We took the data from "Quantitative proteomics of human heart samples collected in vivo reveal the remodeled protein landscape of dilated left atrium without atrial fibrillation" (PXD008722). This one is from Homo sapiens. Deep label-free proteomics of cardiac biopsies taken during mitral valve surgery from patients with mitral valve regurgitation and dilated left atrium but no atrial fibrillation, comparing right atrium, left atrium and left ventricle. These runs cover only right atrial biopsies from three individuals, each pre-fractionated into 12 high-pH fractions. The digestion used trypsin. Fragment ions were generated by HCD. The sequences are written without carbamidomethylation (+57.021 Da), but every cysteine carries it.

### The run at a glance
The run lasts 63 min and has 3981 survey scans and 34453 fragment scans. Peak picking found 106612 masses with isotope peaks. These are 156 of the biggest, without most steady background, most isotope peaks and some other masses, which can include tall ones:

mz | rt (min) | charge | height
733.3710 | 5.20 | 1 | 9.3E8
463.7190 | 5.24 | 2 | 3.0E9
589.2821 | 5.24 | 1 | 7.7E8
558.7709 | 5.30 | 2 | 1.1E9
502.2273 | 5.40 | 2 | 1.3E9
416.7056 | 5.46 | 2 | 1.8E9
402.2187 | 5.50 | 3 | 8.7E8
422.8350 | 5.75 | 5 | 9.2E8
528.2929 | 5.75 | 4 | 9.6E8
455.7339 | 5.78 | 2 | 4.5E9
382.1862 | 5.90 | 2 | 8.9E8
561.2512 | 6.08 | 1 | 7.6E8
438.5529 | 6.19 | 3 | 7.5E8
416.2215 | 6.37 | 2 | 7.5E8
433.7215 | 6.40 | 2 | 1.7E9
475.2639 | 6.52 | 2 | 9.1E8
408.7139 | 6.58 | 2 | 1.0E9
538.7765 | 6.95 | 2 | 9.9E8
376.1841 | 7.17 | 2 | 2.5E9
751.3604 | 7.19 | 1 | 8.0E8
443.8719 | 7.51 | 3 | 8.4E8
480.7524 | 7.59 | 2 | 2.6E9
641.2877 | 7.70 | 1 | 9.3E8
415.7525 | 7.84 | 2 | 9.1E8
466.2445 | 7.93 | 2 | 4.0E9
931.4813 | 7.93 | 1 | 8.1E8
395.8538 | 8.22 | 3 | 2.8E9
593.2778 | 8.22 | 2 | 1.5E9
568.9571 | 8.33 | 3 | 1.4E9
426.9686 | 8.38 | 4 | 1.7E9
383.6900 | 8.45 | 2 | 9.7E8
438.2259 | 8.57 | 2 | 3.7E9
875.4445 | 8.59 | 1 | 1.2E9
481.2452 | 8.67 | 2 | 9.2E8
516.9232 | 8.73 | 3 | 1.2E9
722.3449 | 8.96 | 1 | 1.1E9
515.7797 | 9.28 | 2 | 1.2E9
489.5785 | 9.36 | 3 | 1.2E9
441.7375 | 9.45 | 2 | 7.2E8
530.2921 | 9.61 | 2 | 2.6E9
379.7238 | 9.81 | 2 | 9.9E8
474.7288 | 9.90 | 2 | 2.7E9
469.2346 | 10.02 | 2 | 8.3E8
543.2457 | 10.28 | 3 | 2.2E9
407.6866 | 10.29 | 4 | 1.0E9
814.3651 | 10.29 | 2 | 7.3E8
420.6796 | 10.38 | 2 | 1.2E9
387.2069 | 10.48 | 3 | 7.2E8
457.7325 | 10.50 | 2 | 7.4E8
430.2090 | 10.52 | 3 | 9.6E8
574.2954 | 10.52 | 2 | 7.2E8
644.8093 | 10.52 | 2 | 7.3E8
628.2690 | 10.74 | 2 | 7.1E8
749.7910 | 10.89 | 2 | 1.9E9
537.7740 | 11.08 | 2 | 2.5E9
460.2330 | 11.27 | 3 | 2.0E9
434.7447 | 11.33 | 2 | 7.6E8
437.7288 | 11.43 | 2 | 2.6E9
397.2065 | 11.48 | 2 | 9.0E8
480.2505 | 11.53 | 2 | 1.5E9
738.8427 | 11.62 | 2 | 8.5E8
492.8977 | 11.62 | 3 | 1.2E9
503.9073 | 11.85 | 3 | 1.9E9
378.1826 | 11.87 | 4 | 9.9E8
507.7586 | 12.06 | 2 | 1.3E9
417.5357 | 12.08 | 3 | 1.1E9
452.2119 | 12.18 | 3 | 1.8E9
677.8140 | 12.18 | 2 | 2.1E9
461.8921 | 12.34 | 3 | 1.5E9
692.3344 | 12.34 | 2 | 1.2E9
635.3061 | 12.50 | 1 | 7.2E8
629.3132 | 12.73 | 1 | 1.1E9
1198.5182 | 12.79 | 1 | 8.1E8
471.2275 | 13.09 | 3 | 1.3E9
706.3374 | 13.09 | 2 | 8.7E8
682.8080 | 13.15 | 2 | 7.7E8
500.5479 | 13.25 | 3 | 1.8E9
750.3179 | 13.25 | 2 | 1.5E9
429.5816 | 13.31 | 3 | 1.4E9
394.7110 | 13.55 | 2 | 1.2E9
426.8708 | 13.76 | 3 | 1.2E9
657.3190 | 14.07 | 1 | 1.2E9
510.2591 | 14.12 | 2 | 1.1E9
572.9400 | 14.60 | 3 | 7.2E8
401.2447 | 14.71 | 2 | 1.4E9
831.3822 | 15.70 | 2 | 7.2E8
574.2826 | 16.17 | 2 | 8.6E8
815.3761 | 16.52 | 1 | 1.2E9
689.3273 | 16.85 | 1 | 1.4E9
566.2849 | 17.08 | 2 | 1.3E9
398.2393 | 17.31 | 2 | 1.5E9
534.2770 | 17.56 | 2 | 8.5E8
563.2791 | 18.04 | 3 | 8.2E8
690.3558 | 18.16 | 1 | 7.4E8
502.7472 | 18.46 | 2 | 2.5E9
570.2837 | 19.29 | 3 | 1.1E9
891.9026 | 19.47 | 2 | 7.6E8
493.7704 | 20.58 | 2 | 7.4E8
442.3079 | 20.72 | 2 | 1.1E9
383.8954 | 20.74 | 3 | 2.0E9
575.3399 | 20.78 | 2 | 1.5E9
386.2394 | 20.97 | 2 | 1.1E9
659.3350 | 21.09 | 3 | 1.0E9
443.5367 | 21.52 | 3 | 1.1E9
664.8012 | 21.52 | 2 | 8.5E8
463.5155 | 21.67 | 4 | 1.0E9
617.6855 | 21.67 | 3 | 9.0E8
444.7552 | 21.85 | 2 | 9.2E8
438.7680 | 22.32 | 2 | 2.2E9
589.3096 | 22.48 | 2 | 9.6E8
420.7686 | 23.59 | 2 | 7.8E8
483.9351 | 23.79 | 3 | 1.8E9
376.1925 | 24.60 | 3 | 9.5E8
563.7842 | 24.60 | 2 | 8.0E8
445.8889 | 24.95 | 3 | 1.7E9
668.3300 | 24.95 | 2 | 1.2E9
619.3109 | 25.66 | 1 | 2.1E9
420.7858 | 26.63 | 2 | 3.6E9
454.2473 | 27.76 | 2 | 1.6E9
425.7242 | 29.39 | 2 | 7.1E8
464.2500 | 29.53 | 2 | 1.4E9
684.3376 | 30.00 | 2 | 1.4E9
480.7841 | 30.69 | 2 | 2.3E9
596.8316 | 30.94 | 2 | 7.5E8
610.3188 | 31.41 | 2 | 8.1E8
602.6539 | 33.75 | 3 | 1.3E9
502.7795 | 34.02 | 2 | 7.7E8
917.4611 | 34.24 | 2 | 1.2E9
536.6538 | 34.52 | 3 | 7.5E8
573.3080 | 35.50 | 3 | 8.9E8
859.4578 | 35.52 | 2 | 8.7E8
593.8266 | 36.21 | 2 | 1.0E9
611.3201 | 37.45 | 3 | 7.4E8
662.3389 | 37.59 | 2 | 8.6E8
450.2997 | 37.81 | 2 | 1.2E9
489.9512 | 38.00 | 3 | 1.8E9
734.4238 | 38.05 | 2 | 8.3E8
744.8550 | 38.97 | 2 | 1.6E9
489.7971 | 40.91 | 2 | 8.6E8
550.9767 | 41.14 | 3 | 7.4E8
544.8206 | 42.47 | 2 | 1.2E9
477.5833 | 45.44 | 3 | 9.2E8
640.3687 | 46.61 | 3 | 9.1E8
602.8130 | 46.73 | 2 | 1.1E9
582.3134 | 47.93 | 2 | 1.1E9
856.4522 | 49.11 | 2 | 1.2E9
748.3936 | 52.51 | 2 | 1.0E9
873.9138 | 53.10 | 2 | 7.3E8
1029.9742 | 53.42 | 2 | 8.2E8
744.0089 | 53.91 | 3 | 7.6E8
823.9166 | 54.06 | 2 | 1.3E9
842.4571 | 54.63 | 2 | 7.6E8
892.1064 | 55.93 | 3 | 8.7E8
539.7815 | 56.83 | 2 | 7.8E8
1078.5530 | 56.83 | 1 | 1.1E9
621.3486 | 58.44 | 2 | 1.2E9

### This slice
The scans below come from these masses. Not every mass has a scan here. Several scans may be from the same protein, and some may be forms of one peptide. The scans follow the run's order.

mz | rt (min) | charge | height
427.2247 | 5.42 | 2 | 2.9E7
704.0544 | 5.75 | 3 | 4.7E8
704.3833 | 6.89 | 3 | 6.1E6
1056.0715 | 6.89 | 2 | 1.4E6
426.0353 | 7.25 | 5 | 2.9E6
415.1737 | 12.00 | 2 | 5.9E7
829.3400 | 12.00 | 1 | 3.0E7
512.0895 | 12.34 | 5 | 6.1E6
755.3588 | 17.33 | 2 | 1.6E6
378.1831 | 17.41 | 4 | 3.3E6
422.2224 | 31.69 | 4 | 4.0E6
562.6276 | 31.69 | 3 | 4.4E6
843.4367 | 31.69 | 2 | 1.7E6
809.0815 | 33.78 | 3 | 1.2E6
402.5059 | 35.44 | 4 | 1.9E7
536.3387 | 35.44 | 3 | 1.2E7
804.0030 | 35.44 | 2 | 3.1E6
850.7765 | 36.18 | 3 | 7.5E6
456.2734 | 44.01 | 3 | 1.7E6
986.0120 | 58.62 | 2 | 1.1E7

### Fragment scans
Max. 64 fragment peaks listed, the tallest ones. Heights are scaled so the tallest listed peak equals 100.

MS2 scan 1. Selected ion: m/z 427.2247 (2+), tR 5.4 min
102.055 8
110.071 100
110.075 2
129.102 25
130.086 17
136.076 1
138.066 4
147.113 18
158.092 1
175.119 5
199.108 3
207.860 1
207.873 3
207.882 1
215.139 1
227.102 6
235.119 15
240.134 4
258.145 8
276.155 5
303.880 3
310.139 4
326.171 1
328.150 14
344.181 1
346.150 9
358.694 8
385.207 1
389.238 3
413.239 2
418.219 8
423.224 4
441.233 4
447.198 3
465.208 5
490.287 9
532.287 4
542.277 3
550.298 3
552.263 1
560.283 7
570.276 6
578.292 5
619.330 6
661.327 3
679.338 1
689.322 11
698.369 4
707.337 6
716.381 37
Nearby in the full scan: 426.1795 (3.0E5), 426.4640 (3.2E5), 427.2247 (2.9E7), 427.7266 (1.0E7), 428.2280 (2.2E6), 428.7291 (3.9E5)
Marked peaks:
| m/z | ion |
|---|---|
| 147.113 | y1 +K |
| 276.155 | y2 +E |
| 389.238 | y3 +L |
| 490.287 | y4 +T |
| 619.330 | y5 +E |
| 716.381 | y6 +P |
| 358.694 | y6 2+ |
| 235.119 | b2 +HP |
| 465.208 | b4 +ET |
| 578.292 | b5 +L |
| 707.337 | b6 +E |
| 129.102 | y1-H2O |
| 130.086 | y1-NH3 |
| 258.145 | y2-H2O |
| 698.369 | y6-H2O |
| 346.150 | b3-H2O |
| 447.198 | b4-H2O |
| 560.283 | b5-H2O |
| 689.322 | b6-H2O |
| 550.298 | a5 |
| 679.338 | a6 |
| 418.219 | p-H2O 2+ |
| 199.108 | PE-CO internal |
| 215.139 | TL internal |
| 227.102 | PE internal |
| 310.139 | PET-H2O internal |
| 326.171 | ETL-H2O internal |
| 328.150 | PET internal |
| 344.181 | ETL internal |
| 441.233 | PETL internal |
| 570.276 | PETLE internal |
| 102.055 | imm E |
| 110.071 | imm H |
Putative IDs:
- HPETLEK [99%]

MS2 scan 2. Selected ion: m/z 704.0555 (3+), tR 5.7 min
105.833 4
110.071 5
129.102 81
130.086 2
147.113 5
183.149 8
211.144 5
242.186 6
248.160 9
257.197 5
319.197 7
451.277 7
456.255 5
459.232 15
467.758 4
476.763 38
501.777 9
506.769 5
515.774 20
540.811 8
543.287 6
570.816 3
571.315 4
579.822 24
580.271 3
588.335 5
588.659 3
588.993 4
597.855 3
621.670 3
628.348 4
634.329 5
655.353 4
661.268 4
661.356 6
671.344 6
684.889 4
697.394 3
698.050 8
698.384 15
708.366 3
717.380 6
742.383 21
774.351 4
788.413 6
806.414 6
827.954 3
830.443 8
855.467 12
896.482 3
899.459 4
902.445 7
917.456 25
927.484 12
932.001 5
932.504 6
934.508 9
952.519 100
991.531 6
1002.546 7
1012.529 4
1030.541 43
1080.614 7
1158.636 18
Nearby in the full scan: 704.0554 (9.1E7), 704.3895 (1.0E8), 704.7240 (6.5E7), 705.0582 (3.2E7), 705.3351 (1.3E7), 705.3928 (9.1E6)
Marked peaks:
| m/z | ion |
|---|---|
| 147.113 | y1 +K |
| 248.160 | y2 +T |
| 319.197 | y3 +A |
| 456.255 | y4 +H |
| 543.287 | y5 +S |
| 671.344 | y6 +Q |
| 742.383 | y7 +A |
| 855.467 | y8 +L |
| 952.519 | y9 +P |
| 476.763 | y9 2+ |
| 1080.614 | y10 +K |
| 540.811 | y10 2+ |
| 697.394 | y13 2+ +AEI |
| 830.443 | y15 2+ +HE |
| 927.484 | y17 2+ +GH |
| 991.531 | y18 2+ +K |
| 661.356 | y18 3+ |
| 257.197 | b2 +KK |
| 129.102 | b2 2+ |
| 451.277 | b4 +GH |
| 588.335 | b5 +H |
| 717.380 | b6 +E |
| 788.413 | b7 +A |
| 917.456 | b8 +E |
| 459.232 | b8 2+ |
| 1030.541 | b9 +I |
| 515.774 | b9 2+ |
| 1158.636 | b10 +K |
| 579.822 | b10 2+ |
| 628.348 | b11 2+ +P |
| 684.889 | b12 2+ +L |
| 827.954 | b15 2+ +AQS |
| 896.482 | b16 2+ +H |
| 932.001 | b17 2+ +A |
| 130.086 | y1-NH3 |
| 934.508 | y9-H2O |
| 467.758 | y9-H2O 2+ |
| 571.315 | b5-NH3 |
| 1012.529 | b9-H2O |
| 506.769 | b9-H2O 2+ |
| 570.816 | b10-H2O 2+ |
| 1002.546 | a9 |
| 698.050 | p-H2O 3+ |
| 698.384 | p-NH3 3+ |
| 183.149 | PL-CO internal |
| 211.144 | PL internal |
| 242.186 | IK internal |
| 634.329 | PLAQSH internal |
| 110.071 | imm H |
| 932.504 | b17 2+ M+1 |
Putative IDs:
- KKGHHEAEIKPLAQSHATK [75%]
- KKGHHEAELKPLAQSHATK [25%]
These differ only by I and L, which have the same mass.

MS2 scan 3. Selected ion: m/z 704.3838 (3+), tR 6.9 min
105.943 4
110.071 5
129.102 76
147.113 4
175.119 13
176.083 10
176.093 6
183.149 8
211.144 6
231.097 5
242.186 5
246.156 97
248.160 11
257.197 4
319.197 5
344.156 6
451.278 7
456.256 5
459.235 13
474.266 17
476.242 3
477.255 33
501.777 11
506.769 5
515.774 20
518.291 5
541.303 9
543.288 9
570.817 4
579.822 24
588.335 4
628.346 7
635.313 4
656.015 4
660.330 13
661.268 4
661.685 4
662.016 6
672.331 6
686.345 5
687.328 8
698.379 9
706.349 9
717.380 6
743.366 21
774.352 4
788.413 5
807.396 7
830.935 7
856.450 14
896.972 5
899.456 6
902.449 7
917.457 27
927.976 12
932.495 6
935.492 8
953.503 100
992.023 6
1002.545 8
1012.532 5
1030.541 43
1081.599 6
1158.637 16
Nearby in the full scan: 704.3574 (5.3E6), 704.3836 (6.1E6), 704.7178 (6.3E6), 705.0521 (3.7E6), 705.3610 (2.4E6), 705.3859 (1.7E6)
Marked peaks:
| m/z | ion |
|---|---|
| 147.113 | y1 +K |
| 248.160 | y2 +T |
| 319.197 | y3 +A |
| 456.256 | y4 +H |
| 543.288 | y5 +S |
| 672.331 | y6 +Q[Deamidated] |
| 743.366 | y7 +A |
| 856.450 | y8 +L |
| 953.503 | y9 +P |
| 477.255 | y9 2+ |
| 1081.599 | y10 +K |
| 541.303 | y10 2+ |
| 830.935 | y15 2+ |
| 899.456 | y16 2+ +H |
| 927.976 | y17 2+ +G |
| 992.023 | y18 2+ +K |
| 661.685 | y18 3+ |
| 257.197 | b2 +KK |
| 129.102 | b2 2+ |
| 451.278 | b4 +GH |
| 588.335 | b5 +H |
| 717.380 | b6 +E |
| 788.413 | b7 +A |
| 917.457 | b8 +E |
| 459.235 | b8 2+ |
| 1030.541 | b9 +I |
| 515.774 | b9 2+ |
| 1158.637 | b10 +K |
| 579.822 | b10 2+ |
| 628.346 | b11 2+ +P |
| 896.972 | b16 2+ |
| 932.495 | b17 2+ +A |
| 935.492 | y9-H2O |
| 1012.532 | b9-H2O |
| 506.769 | b9-H2O 2+ |
| 570.817 | b10-H2O 2+ |
| 1002.545 | a9 |
| 698.379 | p-H2O 3+ |
| 183.149 | PL-CO internal |
| 211.144 | PL internal |
| 242.186 | IK internal |
| 635.313 | PLAQ[Deamidated]SH internal |
| 110.071 | imm H |
| 662.016 | y18 3+ M+1 |
Putative IDs:
- KKGHHEAEIKPLAQ[Deamidated]SHATK [50%]
- KKGHHEAELKPLAQ[Deamidated]SHATK [50%]
These differ only by I and L, which have the same mass.

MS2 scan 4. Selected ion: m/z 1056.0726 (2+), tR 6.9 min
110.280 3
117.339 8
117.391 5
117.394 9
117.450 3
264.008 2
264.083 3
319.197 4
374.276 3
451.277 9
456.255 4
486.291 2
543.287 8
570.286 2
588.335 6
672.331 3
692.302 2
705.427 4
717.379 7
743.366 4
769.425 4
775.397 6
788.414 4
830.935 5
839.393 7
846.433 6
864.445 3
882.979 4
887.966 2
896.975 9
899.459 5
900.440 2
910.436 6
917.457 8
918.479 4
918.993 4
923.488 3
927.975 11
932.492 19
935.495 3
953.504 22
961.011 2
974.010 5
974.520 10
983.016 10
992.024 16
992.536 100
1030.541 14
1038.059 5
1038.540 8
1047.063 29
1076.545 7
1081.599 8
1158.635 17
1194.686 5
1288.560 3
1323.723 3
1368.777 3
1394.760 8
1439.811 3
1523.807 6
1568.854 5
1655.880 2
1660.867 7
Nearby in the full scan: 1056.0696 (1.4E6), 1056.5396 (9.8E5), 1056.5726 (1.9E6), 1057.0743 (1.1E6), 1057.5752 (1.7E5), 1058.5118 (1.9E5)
Marked peaks:
| m/z | ion |
|---|---|
| 319.197 | y3 +ATK |
| 456.255 | y4 +H |
| 543.287 | y5 +S |
| 672.331 | y6 +Q[Deamidated] |
| 743.366 | y7 +A |
| 953.504 | y9 +PL |
| 1081.599 | y10 +K |
| 1194.686 | y11 +I |
| 1323.723 | y12 +E |
| 1394.760 | y13 +A |
| 1523.807 | y14 +E |
| 1660.867 | y15 +H |
| 830.935 | y15 2+ |
| 899.459 | y16 2+ +H |
| 927.975 | y17 2+ +G |
| 992.024 | y18 2+ +K |
| 451.277 | b4 |
| 588.335 | b5 +H |
| 717.379 | b6 +E |
| 788.414 | b7 +A |
| 917.457 | b8 +E |
| 1030.541 | b9 +I |
| 1158.635 | b10 +K |
| 1368.777 | b12 +PL |
| 1439.811 | b13 +A |
| 1568.854 | b14 +Q[Deamidated] |
| 1655.880 | b15 +S |
| 896.975 | b16 2+ +H |
| 932.492 | b17 2+ +A |
| 983.016 | b18 2+ +T |
| 935.495 | y9-H2O |
| 887.966 | b16-H2O 2+ |
| 923.488 | b17-H2O 2+ |
| 974.010 | b18-H2O 2+ |
| 1047.063 | p-H2O 2+ |
| 974.520 | b18-H2O 2+ M+1 |
Putative IDs:
- KKGHHEAEIKPLAQ[Deamidated]SHATK [50%]
- KKGHHEAELKPLAQ[Deamidated]SHATK [50%]
These differ only by I and L, which have the same mass.

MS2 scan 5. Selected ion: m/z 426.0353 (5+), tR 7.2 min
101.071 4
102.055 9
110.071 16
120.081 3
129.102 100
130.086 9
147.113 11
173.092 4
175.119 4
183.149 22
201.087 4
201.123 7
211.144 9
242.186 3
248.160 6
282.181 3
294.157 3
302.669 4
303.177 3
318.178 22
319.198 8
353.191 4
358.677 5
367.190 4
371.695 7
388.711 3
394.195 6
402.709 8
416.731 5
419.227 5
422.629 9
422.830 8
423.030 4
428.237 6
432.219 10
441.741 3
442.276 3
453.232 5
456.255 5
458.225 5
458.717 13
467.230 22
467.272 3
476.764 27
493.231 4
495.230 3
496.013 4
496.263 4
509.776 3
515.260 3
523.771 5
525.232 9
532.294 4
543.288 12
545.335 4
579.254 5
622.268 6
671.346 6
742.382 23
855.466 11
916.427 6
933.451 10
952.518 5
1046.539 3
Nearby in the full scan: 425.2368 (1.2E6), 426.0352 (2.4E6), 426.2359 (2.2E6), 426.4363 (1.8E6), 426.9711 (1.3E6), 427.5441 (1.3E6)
Marked peaks:
| m/z | ion |
|---|---|
| 147.113 | y1 +K |
| 248.160 | y2 +T |
| 319.198 | y3 +A |
| 456.255 | y4 +H |
| 543.288 | y5 +S |
| 671.346 | y6 +Q |
| 742.382 | y7 +A |
| 371.695 | y7 2+ |
| 855.466 | y8 +L |
| 428.237 | y8 2+ |
| 952.518 | y9 +P |
| 476.764 | y9 2+ |
| 318.178 | y9 3+ |
| 129.102 | b2 2+ +KK |
| 467.272 | b4 +GH[Oxidation] |
| 302.669 | b5 2+ +H |
| 367.190 | b6 2+ +E |
| 402.709 | b7 2+ +A |
| 933.451 | b8 +E |
| 467.230 | b8 2+ |
| 1046.539 | b9 +I |
| 523.771 | b9 2+ |
| 130.086 | y1-NH3 |
| 532.294 | y10-NH3 2+ |
| 294.157 | b5-NH3 2+ |
| 358.677 | b6-NH3 2+ |
| 394.195 | b7-NH3 2+ |
| 916.427 | b8-NH3 |
| 458.225 | b8-H2O 2+ |
| 458.717 | b8-NH3 2+ |
| 515.260 | b9-NH3 2+ |
| 422.629 | p-NH3 5+ |
| 173.092 | AT internal |
| 183.149 | PL-CO internal |
| 201.087 | EA internal |
| 211.144 | PL internal |
| 242.186 | IK internal |
| 282.181 | PLA internal |
| 101.071 | imm Q |
| 102.055 | imm E |
| 110.071 | imm H |
| 422.830 | p-NH3 5+ M+1 |
| 423.030 | p-NH3 5+ M+2 |
Putative IDs:
- KKGH[Oxidation]HEAEIKPLAQSHATK [35%]
- KKGH[Oxidation]HEAELKPLAQSHATK [35%]
These differ only by I and L, which have the same mass.

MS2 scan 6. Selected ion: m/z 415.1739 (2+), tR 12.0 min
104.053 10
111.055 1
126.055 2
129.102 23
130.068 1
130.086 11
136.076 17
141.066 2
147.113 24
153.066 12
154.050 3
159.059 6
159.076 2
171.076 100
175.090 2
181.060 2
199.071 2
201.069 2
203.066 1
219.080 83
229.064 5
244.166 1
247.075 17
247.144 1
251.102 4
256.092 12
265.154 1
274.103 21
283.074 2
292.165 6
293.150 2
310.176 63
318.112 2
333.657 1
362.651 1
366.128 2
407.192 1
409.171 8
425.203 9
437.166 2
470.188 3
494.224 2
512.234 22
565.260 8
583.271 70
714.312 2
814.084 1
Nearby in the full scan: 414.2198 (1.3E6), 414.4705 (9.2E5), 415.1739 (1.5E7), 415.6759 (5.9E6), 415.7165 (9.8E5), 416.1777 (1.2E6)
Marked peaks:
| m/z | ion |
|---|---|
| 147.113 | y1 +K |
| 310.176 | y2 +Y |
| 425.203 | y3 +N[Deamidated] |
| 512.234 | y4 +S |
| 583.271 | y5 +A |
| 714.312 | y6 +M |
| 247.075 | b2 +DM |
| 318.112 | b3 +A |
| 129.102 | y1-H2O |
| 130.086 | y1-NH3 |
| 292.165 | y2-H2O |
| 293.150 | y2-NH3 |
| 407.192 | y3-H2O |
| 494.224 | y4-H2O |
| 565.260 | y5-H2O |
| 229.064 | b2-H2O |
| 219.080 | a2 |
| 141.066 | AS-H2O internal |
| 159.076 | AS internal |
| 203.066 | SN[Deamidated] internal |
| 256.092 | ASN[Deamidated]-H2O internal |
| 274.103 | ASN[Deamidated] internal |
| 366.128 | SN[Deamidated]Y internal |
| 437.166 | ASN[Deamidated]Y internal |
| 104.053 | imm M |
| 136.076 | imm Y |
Putative IDs:
- DMASN[Deamidated]YK [99%]

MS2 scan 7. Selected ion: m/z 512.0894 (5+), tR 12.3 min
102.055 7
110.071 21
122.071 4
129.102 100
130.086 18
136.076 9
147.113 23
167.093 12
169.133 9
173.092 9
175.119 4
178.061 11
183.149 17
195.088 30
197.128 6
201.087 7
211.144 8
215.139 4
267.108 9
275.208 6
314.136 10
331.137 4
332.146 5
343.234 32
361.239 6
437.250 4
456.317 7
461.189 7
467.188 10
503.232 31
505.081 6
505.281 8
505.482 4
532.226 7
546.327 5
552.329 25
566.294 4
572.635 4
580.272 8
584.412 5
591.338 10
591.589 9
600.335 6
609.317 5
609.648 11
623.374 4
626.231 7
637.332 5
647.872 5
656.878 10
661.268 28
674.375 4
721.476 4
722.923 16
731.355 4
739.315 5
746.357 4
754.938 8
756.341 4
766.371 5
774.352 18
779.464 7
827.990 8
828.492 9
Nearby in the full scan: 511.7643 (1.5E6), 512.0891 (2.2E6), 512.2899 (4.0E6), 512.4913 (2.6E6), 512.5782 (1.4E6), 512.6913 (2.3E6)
Marked peaks:
| m/z | ion |
|---|---|
| 147.113 | y1 +K |
| 343.234 | y3 +PV |
| 456.317 | y4 +I |
| 584.412 | y5 +K |
| 721.476 | y6 +H |
| 361.239 | y6 2+ |
| 623.374 | y11 2+ |
| 722.923 | y13 2+ +AQ |
| 779.464 | y14 2+ +L |
| 827.990 | y15 2+ +P |
| 552.329 | y15 3+ |
| 195.088 | b2 +GH |
| 332.146 | b3 +H |
| 461.189 | b4 +E |
| 532.226 | b5 +A |
| 661.268 | b6 +E |
| 331.137 | b6 2+ |
| 774.352 | b7 +I |
| 129.102 | y1-H2O |
| 130.086 | y1-NH3 |
| 314.136 | b3-H2O |
| 756.341 | b7-H2O |
| 167.093 | a2 |
| 746.357 | a7 |
| 169.133 | PV-CO internal |
| 173.092 | AT internal |
| 183.149 | PL-CO internal |
| 197.128 | PV internal |
| 201.087 | EA internal |
| 211.144 | PL internal |
| 267.108 | HE internal |
| 467.188 | HEAE internal |
| 102.055 | imm E |
| 110.071 | imm H |
| 828.492 | y15 2+ M+1 |
Putative IDs:
- GHHEAEIKPLAQSHATKHKIPVK [99%]

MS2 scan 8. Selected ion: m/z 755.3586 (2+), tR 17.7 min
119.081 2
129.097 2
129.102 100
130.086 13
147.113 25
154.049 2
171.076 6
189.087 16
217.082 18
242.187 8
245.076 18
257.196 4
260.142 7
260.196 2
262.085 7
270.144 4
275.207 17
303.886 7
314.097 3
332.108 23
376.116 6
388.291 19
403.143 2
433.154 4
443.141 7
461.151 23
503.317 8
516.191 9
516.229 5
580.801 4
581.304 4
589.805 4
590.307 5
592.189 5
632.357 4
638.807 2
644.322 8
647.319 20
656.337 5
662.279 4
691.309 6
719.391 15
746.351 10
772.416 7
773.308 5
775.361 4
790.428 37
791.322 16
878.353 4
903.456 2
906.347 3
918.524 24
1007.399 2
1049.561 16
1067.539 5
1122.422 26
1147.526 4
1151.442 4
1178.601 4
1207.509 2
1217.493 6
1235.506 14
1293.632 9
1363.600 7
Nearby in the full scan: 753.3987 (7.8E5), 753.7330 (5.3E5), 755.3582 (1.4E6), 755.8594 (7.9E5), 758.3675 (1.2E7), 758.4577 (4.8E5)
Marked peaks:
| m/z | ion |
|---|---|
| 147.113 | y1 +K |
| 275.207 | y2 +K |
| 388.291 | y3 +L |
| 503.317 | y4 +D |
| 632.357 | y5 +E |
| 719.391 | y6 +S |
| 790.428 | y7 +A |
| 918.524 | y8 +K |
| 1049.561 | y9 +M |
| 1178.601 | y10 +E |
| 589.805 | y10 2+ |
| 1293.632 | y11 +D |
| 647.319 | y11 2+ |
| 217.082 | b2 +SE |
| 332.108 | b3 +D |
| 461.151 | b4 +E |
| 592.189 | b5 +M |
| 791.322 | b7 +KA |
| 878.353 | b8 +S |
| 1007.399 | b9 +E |
| 1122.422 | b10 +D |
| 1235.506 | b11 +L |
| 1363.600 | b12 +K |
| 129.102 | y1-H2O |
| 130.086 | y1-NH3 |
| 257.196 | y2-H2O |
| 772.416 | y7-H2O |
| 580.801 | y10-H2O 2+ |
| 638.807 | y11-NH3 2+ |
| 314.097 | b3-H2O |
| 443.141 | b4-H2O |
| 773.308 | b7-H2O |
| 1217.493 | b11-H2O |
| 189.087 | a2 |
| 433.154 | a4 |
| 1207.509 | a11 |
| 746.351 | p-H2O 2+ |
| 242.187 | LK internal |
| 245.076 | ED internal |
| 260.142 | MK internal |
| 376.116 | DEM internal |
| 403.143 | ASED internal |
| 581.304 | y10-H2O 2+ M+1 |
| 590.307 | y10 2+ M+1 |
Putative IDs:
- SEDEMKASEDLKK [99%]

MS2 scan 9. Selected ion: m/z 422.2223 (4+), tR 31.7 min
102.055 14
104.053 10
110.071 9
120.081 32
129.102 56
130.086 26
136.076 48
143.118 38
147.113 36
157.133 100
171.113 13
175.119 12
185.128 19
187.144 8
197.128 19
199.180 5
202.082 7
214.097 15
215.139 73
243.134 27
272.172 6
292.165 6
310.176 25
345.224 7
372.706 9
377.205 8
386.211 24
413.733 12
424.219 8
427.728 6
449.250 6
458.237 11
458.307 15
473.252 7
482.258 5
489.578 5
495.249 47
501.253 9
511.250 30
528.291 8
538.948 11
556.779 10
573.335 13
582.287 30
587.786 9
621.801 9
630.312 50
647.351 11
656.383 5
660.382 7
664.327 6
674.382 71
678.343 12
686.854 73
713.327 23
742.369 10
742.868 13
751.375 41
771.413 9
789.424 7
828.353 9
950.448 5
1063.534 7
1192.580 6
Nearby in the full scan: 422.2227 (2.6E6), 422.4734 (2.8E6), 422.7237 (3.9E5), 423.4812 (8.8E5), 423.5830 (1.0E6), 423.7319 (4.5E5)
Marked peaks:
| m/z | ion |
|---|---|
| 147.113 | y1 +K |
| 310.176 | y2 +Y |
| 424.219 | y3 +N |
| 511.250 | y4 +S |
| 582.287 | y5 +A |
| 713.327 | y6 +M |
| 828.353 | y7 +D |
| 556.779 | y9 2+ +RK |
| 630.312 | y10 2+ +F |
| 686.854 | y11 2+ +L |
| 458.237 | y11 3+ |
| 751.375 | y12 2+ +E |
| 501.253 | y12 3+ |
| 538.948 | y13 3+ +L |
| 185.128 | b2 +AL |
| 129.102 | y1-H2O |
| 130.086 | y1-NH3 |
| 292.165 | y2-H2O |
| 621.801 | y10-NH3 2+ |
| 678.343 | y11-NH3 2+ |
| 742.369 | y12-H2O 2+ |
| 742.868 | y12-NH3 2+ |
| 157.133 | a2 |
| 202.082 | SN internal |
| 215.139 | LE-CO internal |
| 243.134 | LE internal |
| 102.055 | imm E |
| 104.053 | imm M |
| 120.081 | imm F |
| 136.076 | imm Y |
Putative IDs:
- ALELFRKDMASNYK [99%]

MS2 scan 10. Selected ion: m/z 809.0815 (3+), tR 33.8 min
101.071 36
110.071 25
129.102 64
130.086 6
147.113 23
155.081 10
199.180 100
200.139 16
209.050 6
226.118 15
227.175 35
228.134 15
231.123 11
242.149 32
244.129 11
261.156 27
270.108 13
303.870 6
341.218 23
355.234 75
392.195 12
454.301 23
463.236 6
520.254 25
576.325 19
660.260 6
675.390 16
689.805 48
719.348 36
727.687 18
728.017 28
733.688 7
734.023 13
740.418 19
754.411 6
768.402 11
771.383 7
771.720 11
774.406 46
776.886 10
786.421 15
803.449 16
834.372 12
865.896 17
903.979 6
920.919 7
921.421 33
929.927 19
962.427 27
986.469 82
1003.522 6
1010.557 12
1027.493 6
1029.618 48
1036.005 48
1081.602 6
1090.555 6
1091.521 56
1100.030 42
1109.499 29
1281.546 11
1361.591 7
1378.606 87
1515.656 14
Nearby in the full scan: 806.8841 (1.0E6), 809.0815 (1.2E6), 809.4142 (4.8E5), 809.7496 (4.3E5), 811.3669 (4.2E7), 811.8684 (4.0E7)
Marked peaks:
| m/z | ion |
|---|---|
| 147.113 | y1 +K |
| 261.156 | y2 +N |
| 392.195 | y3 +M |
| 463.236 | y4 +A |
| 520.254 | y5 +G |
| 719.348 | y7 +AQ |
| 834.372 | y8 +D |
| 962.427 | y10 +GA |
| 1109.499 | y11 +F |
| 1281.546 | y13 +GD |
| 1378.606 | y14 +P |
| 689.805 | y14 2+ |
| 1515.656 | y15 +H |
| 865.896 | y17 2+ +SK |
| 929.927 | y18 2+ +Q |
| 986.469 | y19 2+ +L |
| 1036.005 | y20 2+ +V |
| 1100.030 | y21 2+ +Q |
| 733.688 | y21 3+ |
| 771.383 | y22 3+ +I |
| 227.175 | b2 +II |
| 355.234 | b3 +Q |
| 454.301 | b4 +V |
| 129.102 | y1-H2O |
| 130.086 | y1-NH3 |
| 244.129 | y2-NH3 |
| 1361.591 | y14-NH3 |
| 920.919 | y18-H2O 2+ |
| 921.421 | y18-NH3 2+ |
| 1027.493 | y20-NH3 2+ |
| 1091.521 | y21-NH3 2+ |
| 1029.618 | b9-H2O |
| 199.180 | a2 |
| 155.081 | PG internal |
| 200.139 | QV-CO internal |
| 228.134 | QV internal |
| 242.149 | IQ internal |
| 270.108 | PGD internal |
| 341.218 | IQV internal |
| 101.071 | imm Q |
| 110.071 | imm H |
| 734.023 | y21 3+ M+1 |
| 771.720 | y22 3+ M+1 |
Putative IDs:
- IIQVLQSKHPGDFGADAQGAMNK [99%]

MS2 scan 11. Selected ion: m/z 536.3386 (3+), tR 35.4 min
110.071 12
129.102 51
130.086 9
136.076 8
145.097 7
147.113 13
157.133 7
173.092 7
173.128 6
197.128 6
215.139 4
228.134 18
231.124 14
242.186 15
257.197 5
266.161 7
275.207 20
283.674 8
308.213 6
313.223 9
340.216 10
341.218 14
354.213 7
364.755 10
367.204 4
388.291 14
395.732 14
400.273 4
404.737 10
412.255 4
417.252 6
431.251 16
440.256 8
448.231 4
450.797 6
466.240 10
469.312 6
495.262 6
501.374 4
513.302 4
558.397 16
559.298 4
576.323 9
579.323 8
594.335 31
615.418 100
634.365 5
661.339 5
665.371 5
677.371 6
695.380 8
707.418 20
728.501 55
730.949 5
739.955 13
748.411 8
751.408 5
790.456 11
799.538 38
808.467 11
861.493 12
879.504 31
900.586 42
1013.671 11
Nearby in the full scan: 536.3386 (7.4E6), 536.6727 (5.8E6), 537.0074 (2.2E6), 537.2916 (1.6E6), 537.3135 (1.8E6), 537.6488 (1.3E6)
Marked peaks:
| m/z | ion |
|---|---|
| 147.113 | y1 +K |
| 275.207 | y2 +K |
| 388.291 | y3 +L |
| 501.374 | y4 +I |
| 558.397 | y5 +G |
| 615.418 | y6 +G |
| 308.213 | y6 2+ |
| 728.501 | y7 +L |
| 364.755 | y7 2+ |
| 799.538 | y8 +A |
| 400.273 | y8 2+ |
| 900.586 | y9 +T |
| 450.797 | y9 2+ |
| 1013.671 | y10 +L |
| 739.955 | y15 2+ |
| 266.161 | b2 +KH |
| 495.262 | b5 +GAT |
| 594.335 | b6 +V |
| 707.418 | b7 +L |
| 354.213 | b7 2+ |
| 808.467 | b8 +T |
| 404.737 | b8 2+ |
| 879.504 | b9 +A |
| 440.256 | b9 2+ |
| 730.949 | b15 2+ |
| 129.102 | y1-H2O |
| 130.086 | y1-NH3 |
| 257.197 | y2-H2O |
| 576.323 | b6-H2O |
| 790.456 | b8-H2O |
| 395.732 | b8-H2O 2+ |
| 861.493 | b9-H2O |
| 431.251 | b9-H2O 2+ |
| 145.097 | AT-CO internal |
| 173.092 | AT internal |
| 197.128 | LT-H2O internal |
| 215.139 | LT internal |
| 228.134 | LGG internal |
| 242.186 | LK internal |
| 341.218 | LGGI internal |
| 110.071 | imm H |
Putative IDs:
- KHGATVLTALGGILKK [99%]

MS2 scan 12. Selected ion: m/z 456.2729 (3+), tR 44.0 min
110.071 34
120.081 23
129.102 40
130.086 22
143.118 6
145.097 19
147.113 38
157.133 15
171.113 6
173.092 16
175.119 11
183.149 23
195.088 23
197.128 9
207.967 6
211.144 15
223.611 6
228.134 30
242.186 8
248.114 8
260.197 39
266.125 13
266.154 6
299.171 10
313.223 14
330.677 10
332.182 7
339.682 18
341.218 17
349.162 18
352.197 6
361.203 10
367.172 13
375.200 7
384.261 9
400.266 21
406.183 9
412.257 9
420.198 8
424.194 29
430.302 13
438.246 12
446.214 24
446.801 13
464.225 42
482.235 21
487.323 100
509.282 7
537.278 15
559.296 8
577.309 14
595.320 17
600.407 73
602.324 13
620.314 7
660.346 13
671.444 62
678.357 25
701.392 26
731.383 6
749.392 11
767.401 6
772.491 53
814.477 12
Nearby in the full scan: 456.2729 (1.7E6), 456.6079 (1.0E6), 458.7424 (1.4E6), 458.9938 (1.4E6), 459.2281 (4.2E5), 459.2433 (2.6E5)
Marked peaks: no ion series assigned
Putative IDs: unknown

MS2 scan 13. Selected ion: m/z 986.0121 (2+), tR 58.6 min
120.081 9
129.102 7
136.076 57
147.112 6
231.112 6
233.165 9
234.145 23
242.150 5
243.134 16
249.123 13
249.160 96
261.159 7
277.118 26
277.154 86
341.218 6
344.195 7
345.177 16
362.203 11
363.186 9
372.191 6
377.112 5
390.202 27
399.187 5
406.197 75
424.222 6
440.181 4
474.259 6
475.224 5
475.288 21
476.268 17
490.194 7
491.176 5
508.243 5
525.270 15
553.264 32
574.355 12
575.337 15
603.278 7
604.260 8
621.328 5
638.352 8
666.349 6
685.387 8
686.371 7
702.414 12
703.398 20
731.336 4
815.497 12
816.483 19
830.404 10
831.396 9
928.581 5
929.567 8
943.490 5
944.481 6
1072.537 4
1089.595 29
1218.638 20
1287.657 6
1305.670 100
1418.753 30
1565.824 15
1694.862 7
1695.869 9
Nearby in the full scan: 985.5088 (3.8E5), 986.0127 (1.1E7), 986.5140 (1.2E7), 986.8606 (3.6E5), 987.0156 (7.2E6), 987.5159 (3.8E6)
Marked peaks:
| m/z | ion |
|---|---|
| 147.112 | y1 +K |
| 234.145 | y2 +S |
| 362.203 | y3 +Q |
| 475.288 | y4 +L |
| 574.355 | y5 +V |
| 703.398 | y6 +Q[Deamidated] |
| 816.483 | y7 +I |
| 929.567 | y8 +I |
| 1089.595 | y9 +C |
| 1218.638 | y10 +E |
| 1305.670 | y11 +S |
| 1418.753 | y12 +I |
| 1565.824 | y13 +F |
| 1694.862 | y14 +E |
| 277.154 | b2 +YL |
| 406.197 | b3 +E |
| 553.264 | b4 +F |
| 666.349 | b5 +I |
| 129.102 | y1-H2O |
| 344.195 | y3-H2O |
| 345.177 | y3-NH3 |
| 685.387 | y6-H2O |
| 686.371 | y6-NH3 |
| 1287.657 | y11-H2O |
| 249.160 | a2 |
| 525.270 | a4 |
| 638.352 | a5 |
| 233.165 | FI-CO internal |
| 242.150 | LQ internal |
| 243.134 | LE internal |
| 249.123 | EF-CO internal |
| 261.159 | FI internal |
| 277.118 | EF internal |
| 341.218 | VLQ internal |
| 372.191 | LEF-H2O internal |
| 377.112 | SEC internal |
| 390.202 | LEF internal |
| 490.194 | ISEC internal |
| 120.081 | imm F |
| 136.076 | imm Y |
| 1695.869 | y14 M+1 |
Putative IDs:
- YLEFISECIIQ[Deamidated]VLQSK [65%]
- YLEFISECIIQVLQ[Deamidated]SK [25%]
These differ only in where the modification sits.

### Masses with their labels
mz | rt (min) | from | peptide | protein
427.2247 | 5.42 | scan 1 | HPETLEK | MB
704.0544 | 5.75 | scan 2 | KKGHHEAEIKPLAQSHATK (I or L uncertain) | MB
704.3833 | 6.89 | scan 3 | KKGHHEAEIKPLAQ[Deamidated]SHATK (I or L uncertain) | MB
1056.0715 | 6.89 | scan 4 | KKGHHEAEIKPLAQ[Deamidated]SHATK (I or L uncertain) | MB
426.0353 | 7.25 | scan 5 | KKGH[Oxidation]HEAEIKPLAQSHATK (only a guess) | MB, if the peptide is right
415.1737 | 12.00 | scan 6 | DMASN[Deamidated]YK | MB
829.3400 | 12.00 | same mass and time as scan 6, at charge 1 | DMASN[Deamidated]YK | MB
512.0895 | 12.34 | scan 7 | GHHEAEIKPLAQSHATKHKIPVK | MB
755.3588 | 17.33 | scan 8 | SEDEMKASEDLKK | MB
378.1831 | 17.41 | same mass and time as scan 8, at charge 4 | SEDEMKASEDLKK | MB
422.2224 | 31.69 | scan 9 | ALELFRKDMASNYK | MB
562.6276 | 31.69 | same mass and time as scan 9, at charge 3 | ALELFRKDMASNYK | MB
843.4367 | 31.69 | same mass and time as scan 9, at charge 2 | ALELFRKDMASNYK | MB
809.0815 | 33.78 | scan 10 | IIQVLQSKHPGDFGADAQGAMNK | MB
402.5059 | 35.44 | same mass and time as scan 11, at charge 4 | KHGATVLTALGGILKK | MB
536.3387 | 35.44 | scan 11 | KHGATVLTALGGILKK | MB
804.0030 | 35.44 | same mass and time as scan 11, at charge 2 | KHGATVLTALGGILKK | MB
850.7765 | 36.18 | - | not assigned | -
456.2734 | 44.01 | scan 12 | not assigned | -
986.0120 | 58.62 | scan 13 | YLEFISECIIQ[Deamidated]VLQSK (site uncertain) | MB

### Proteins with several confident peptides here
- Scans 1, 2, 3, 4, 6, 7, 8, 9, 10, 11 and 13: 9 peptides of Myoglobin (MB, P02144). These scans cover residues 37-43 and 52-148 of its 154 residues. Scan 5 may belong here too.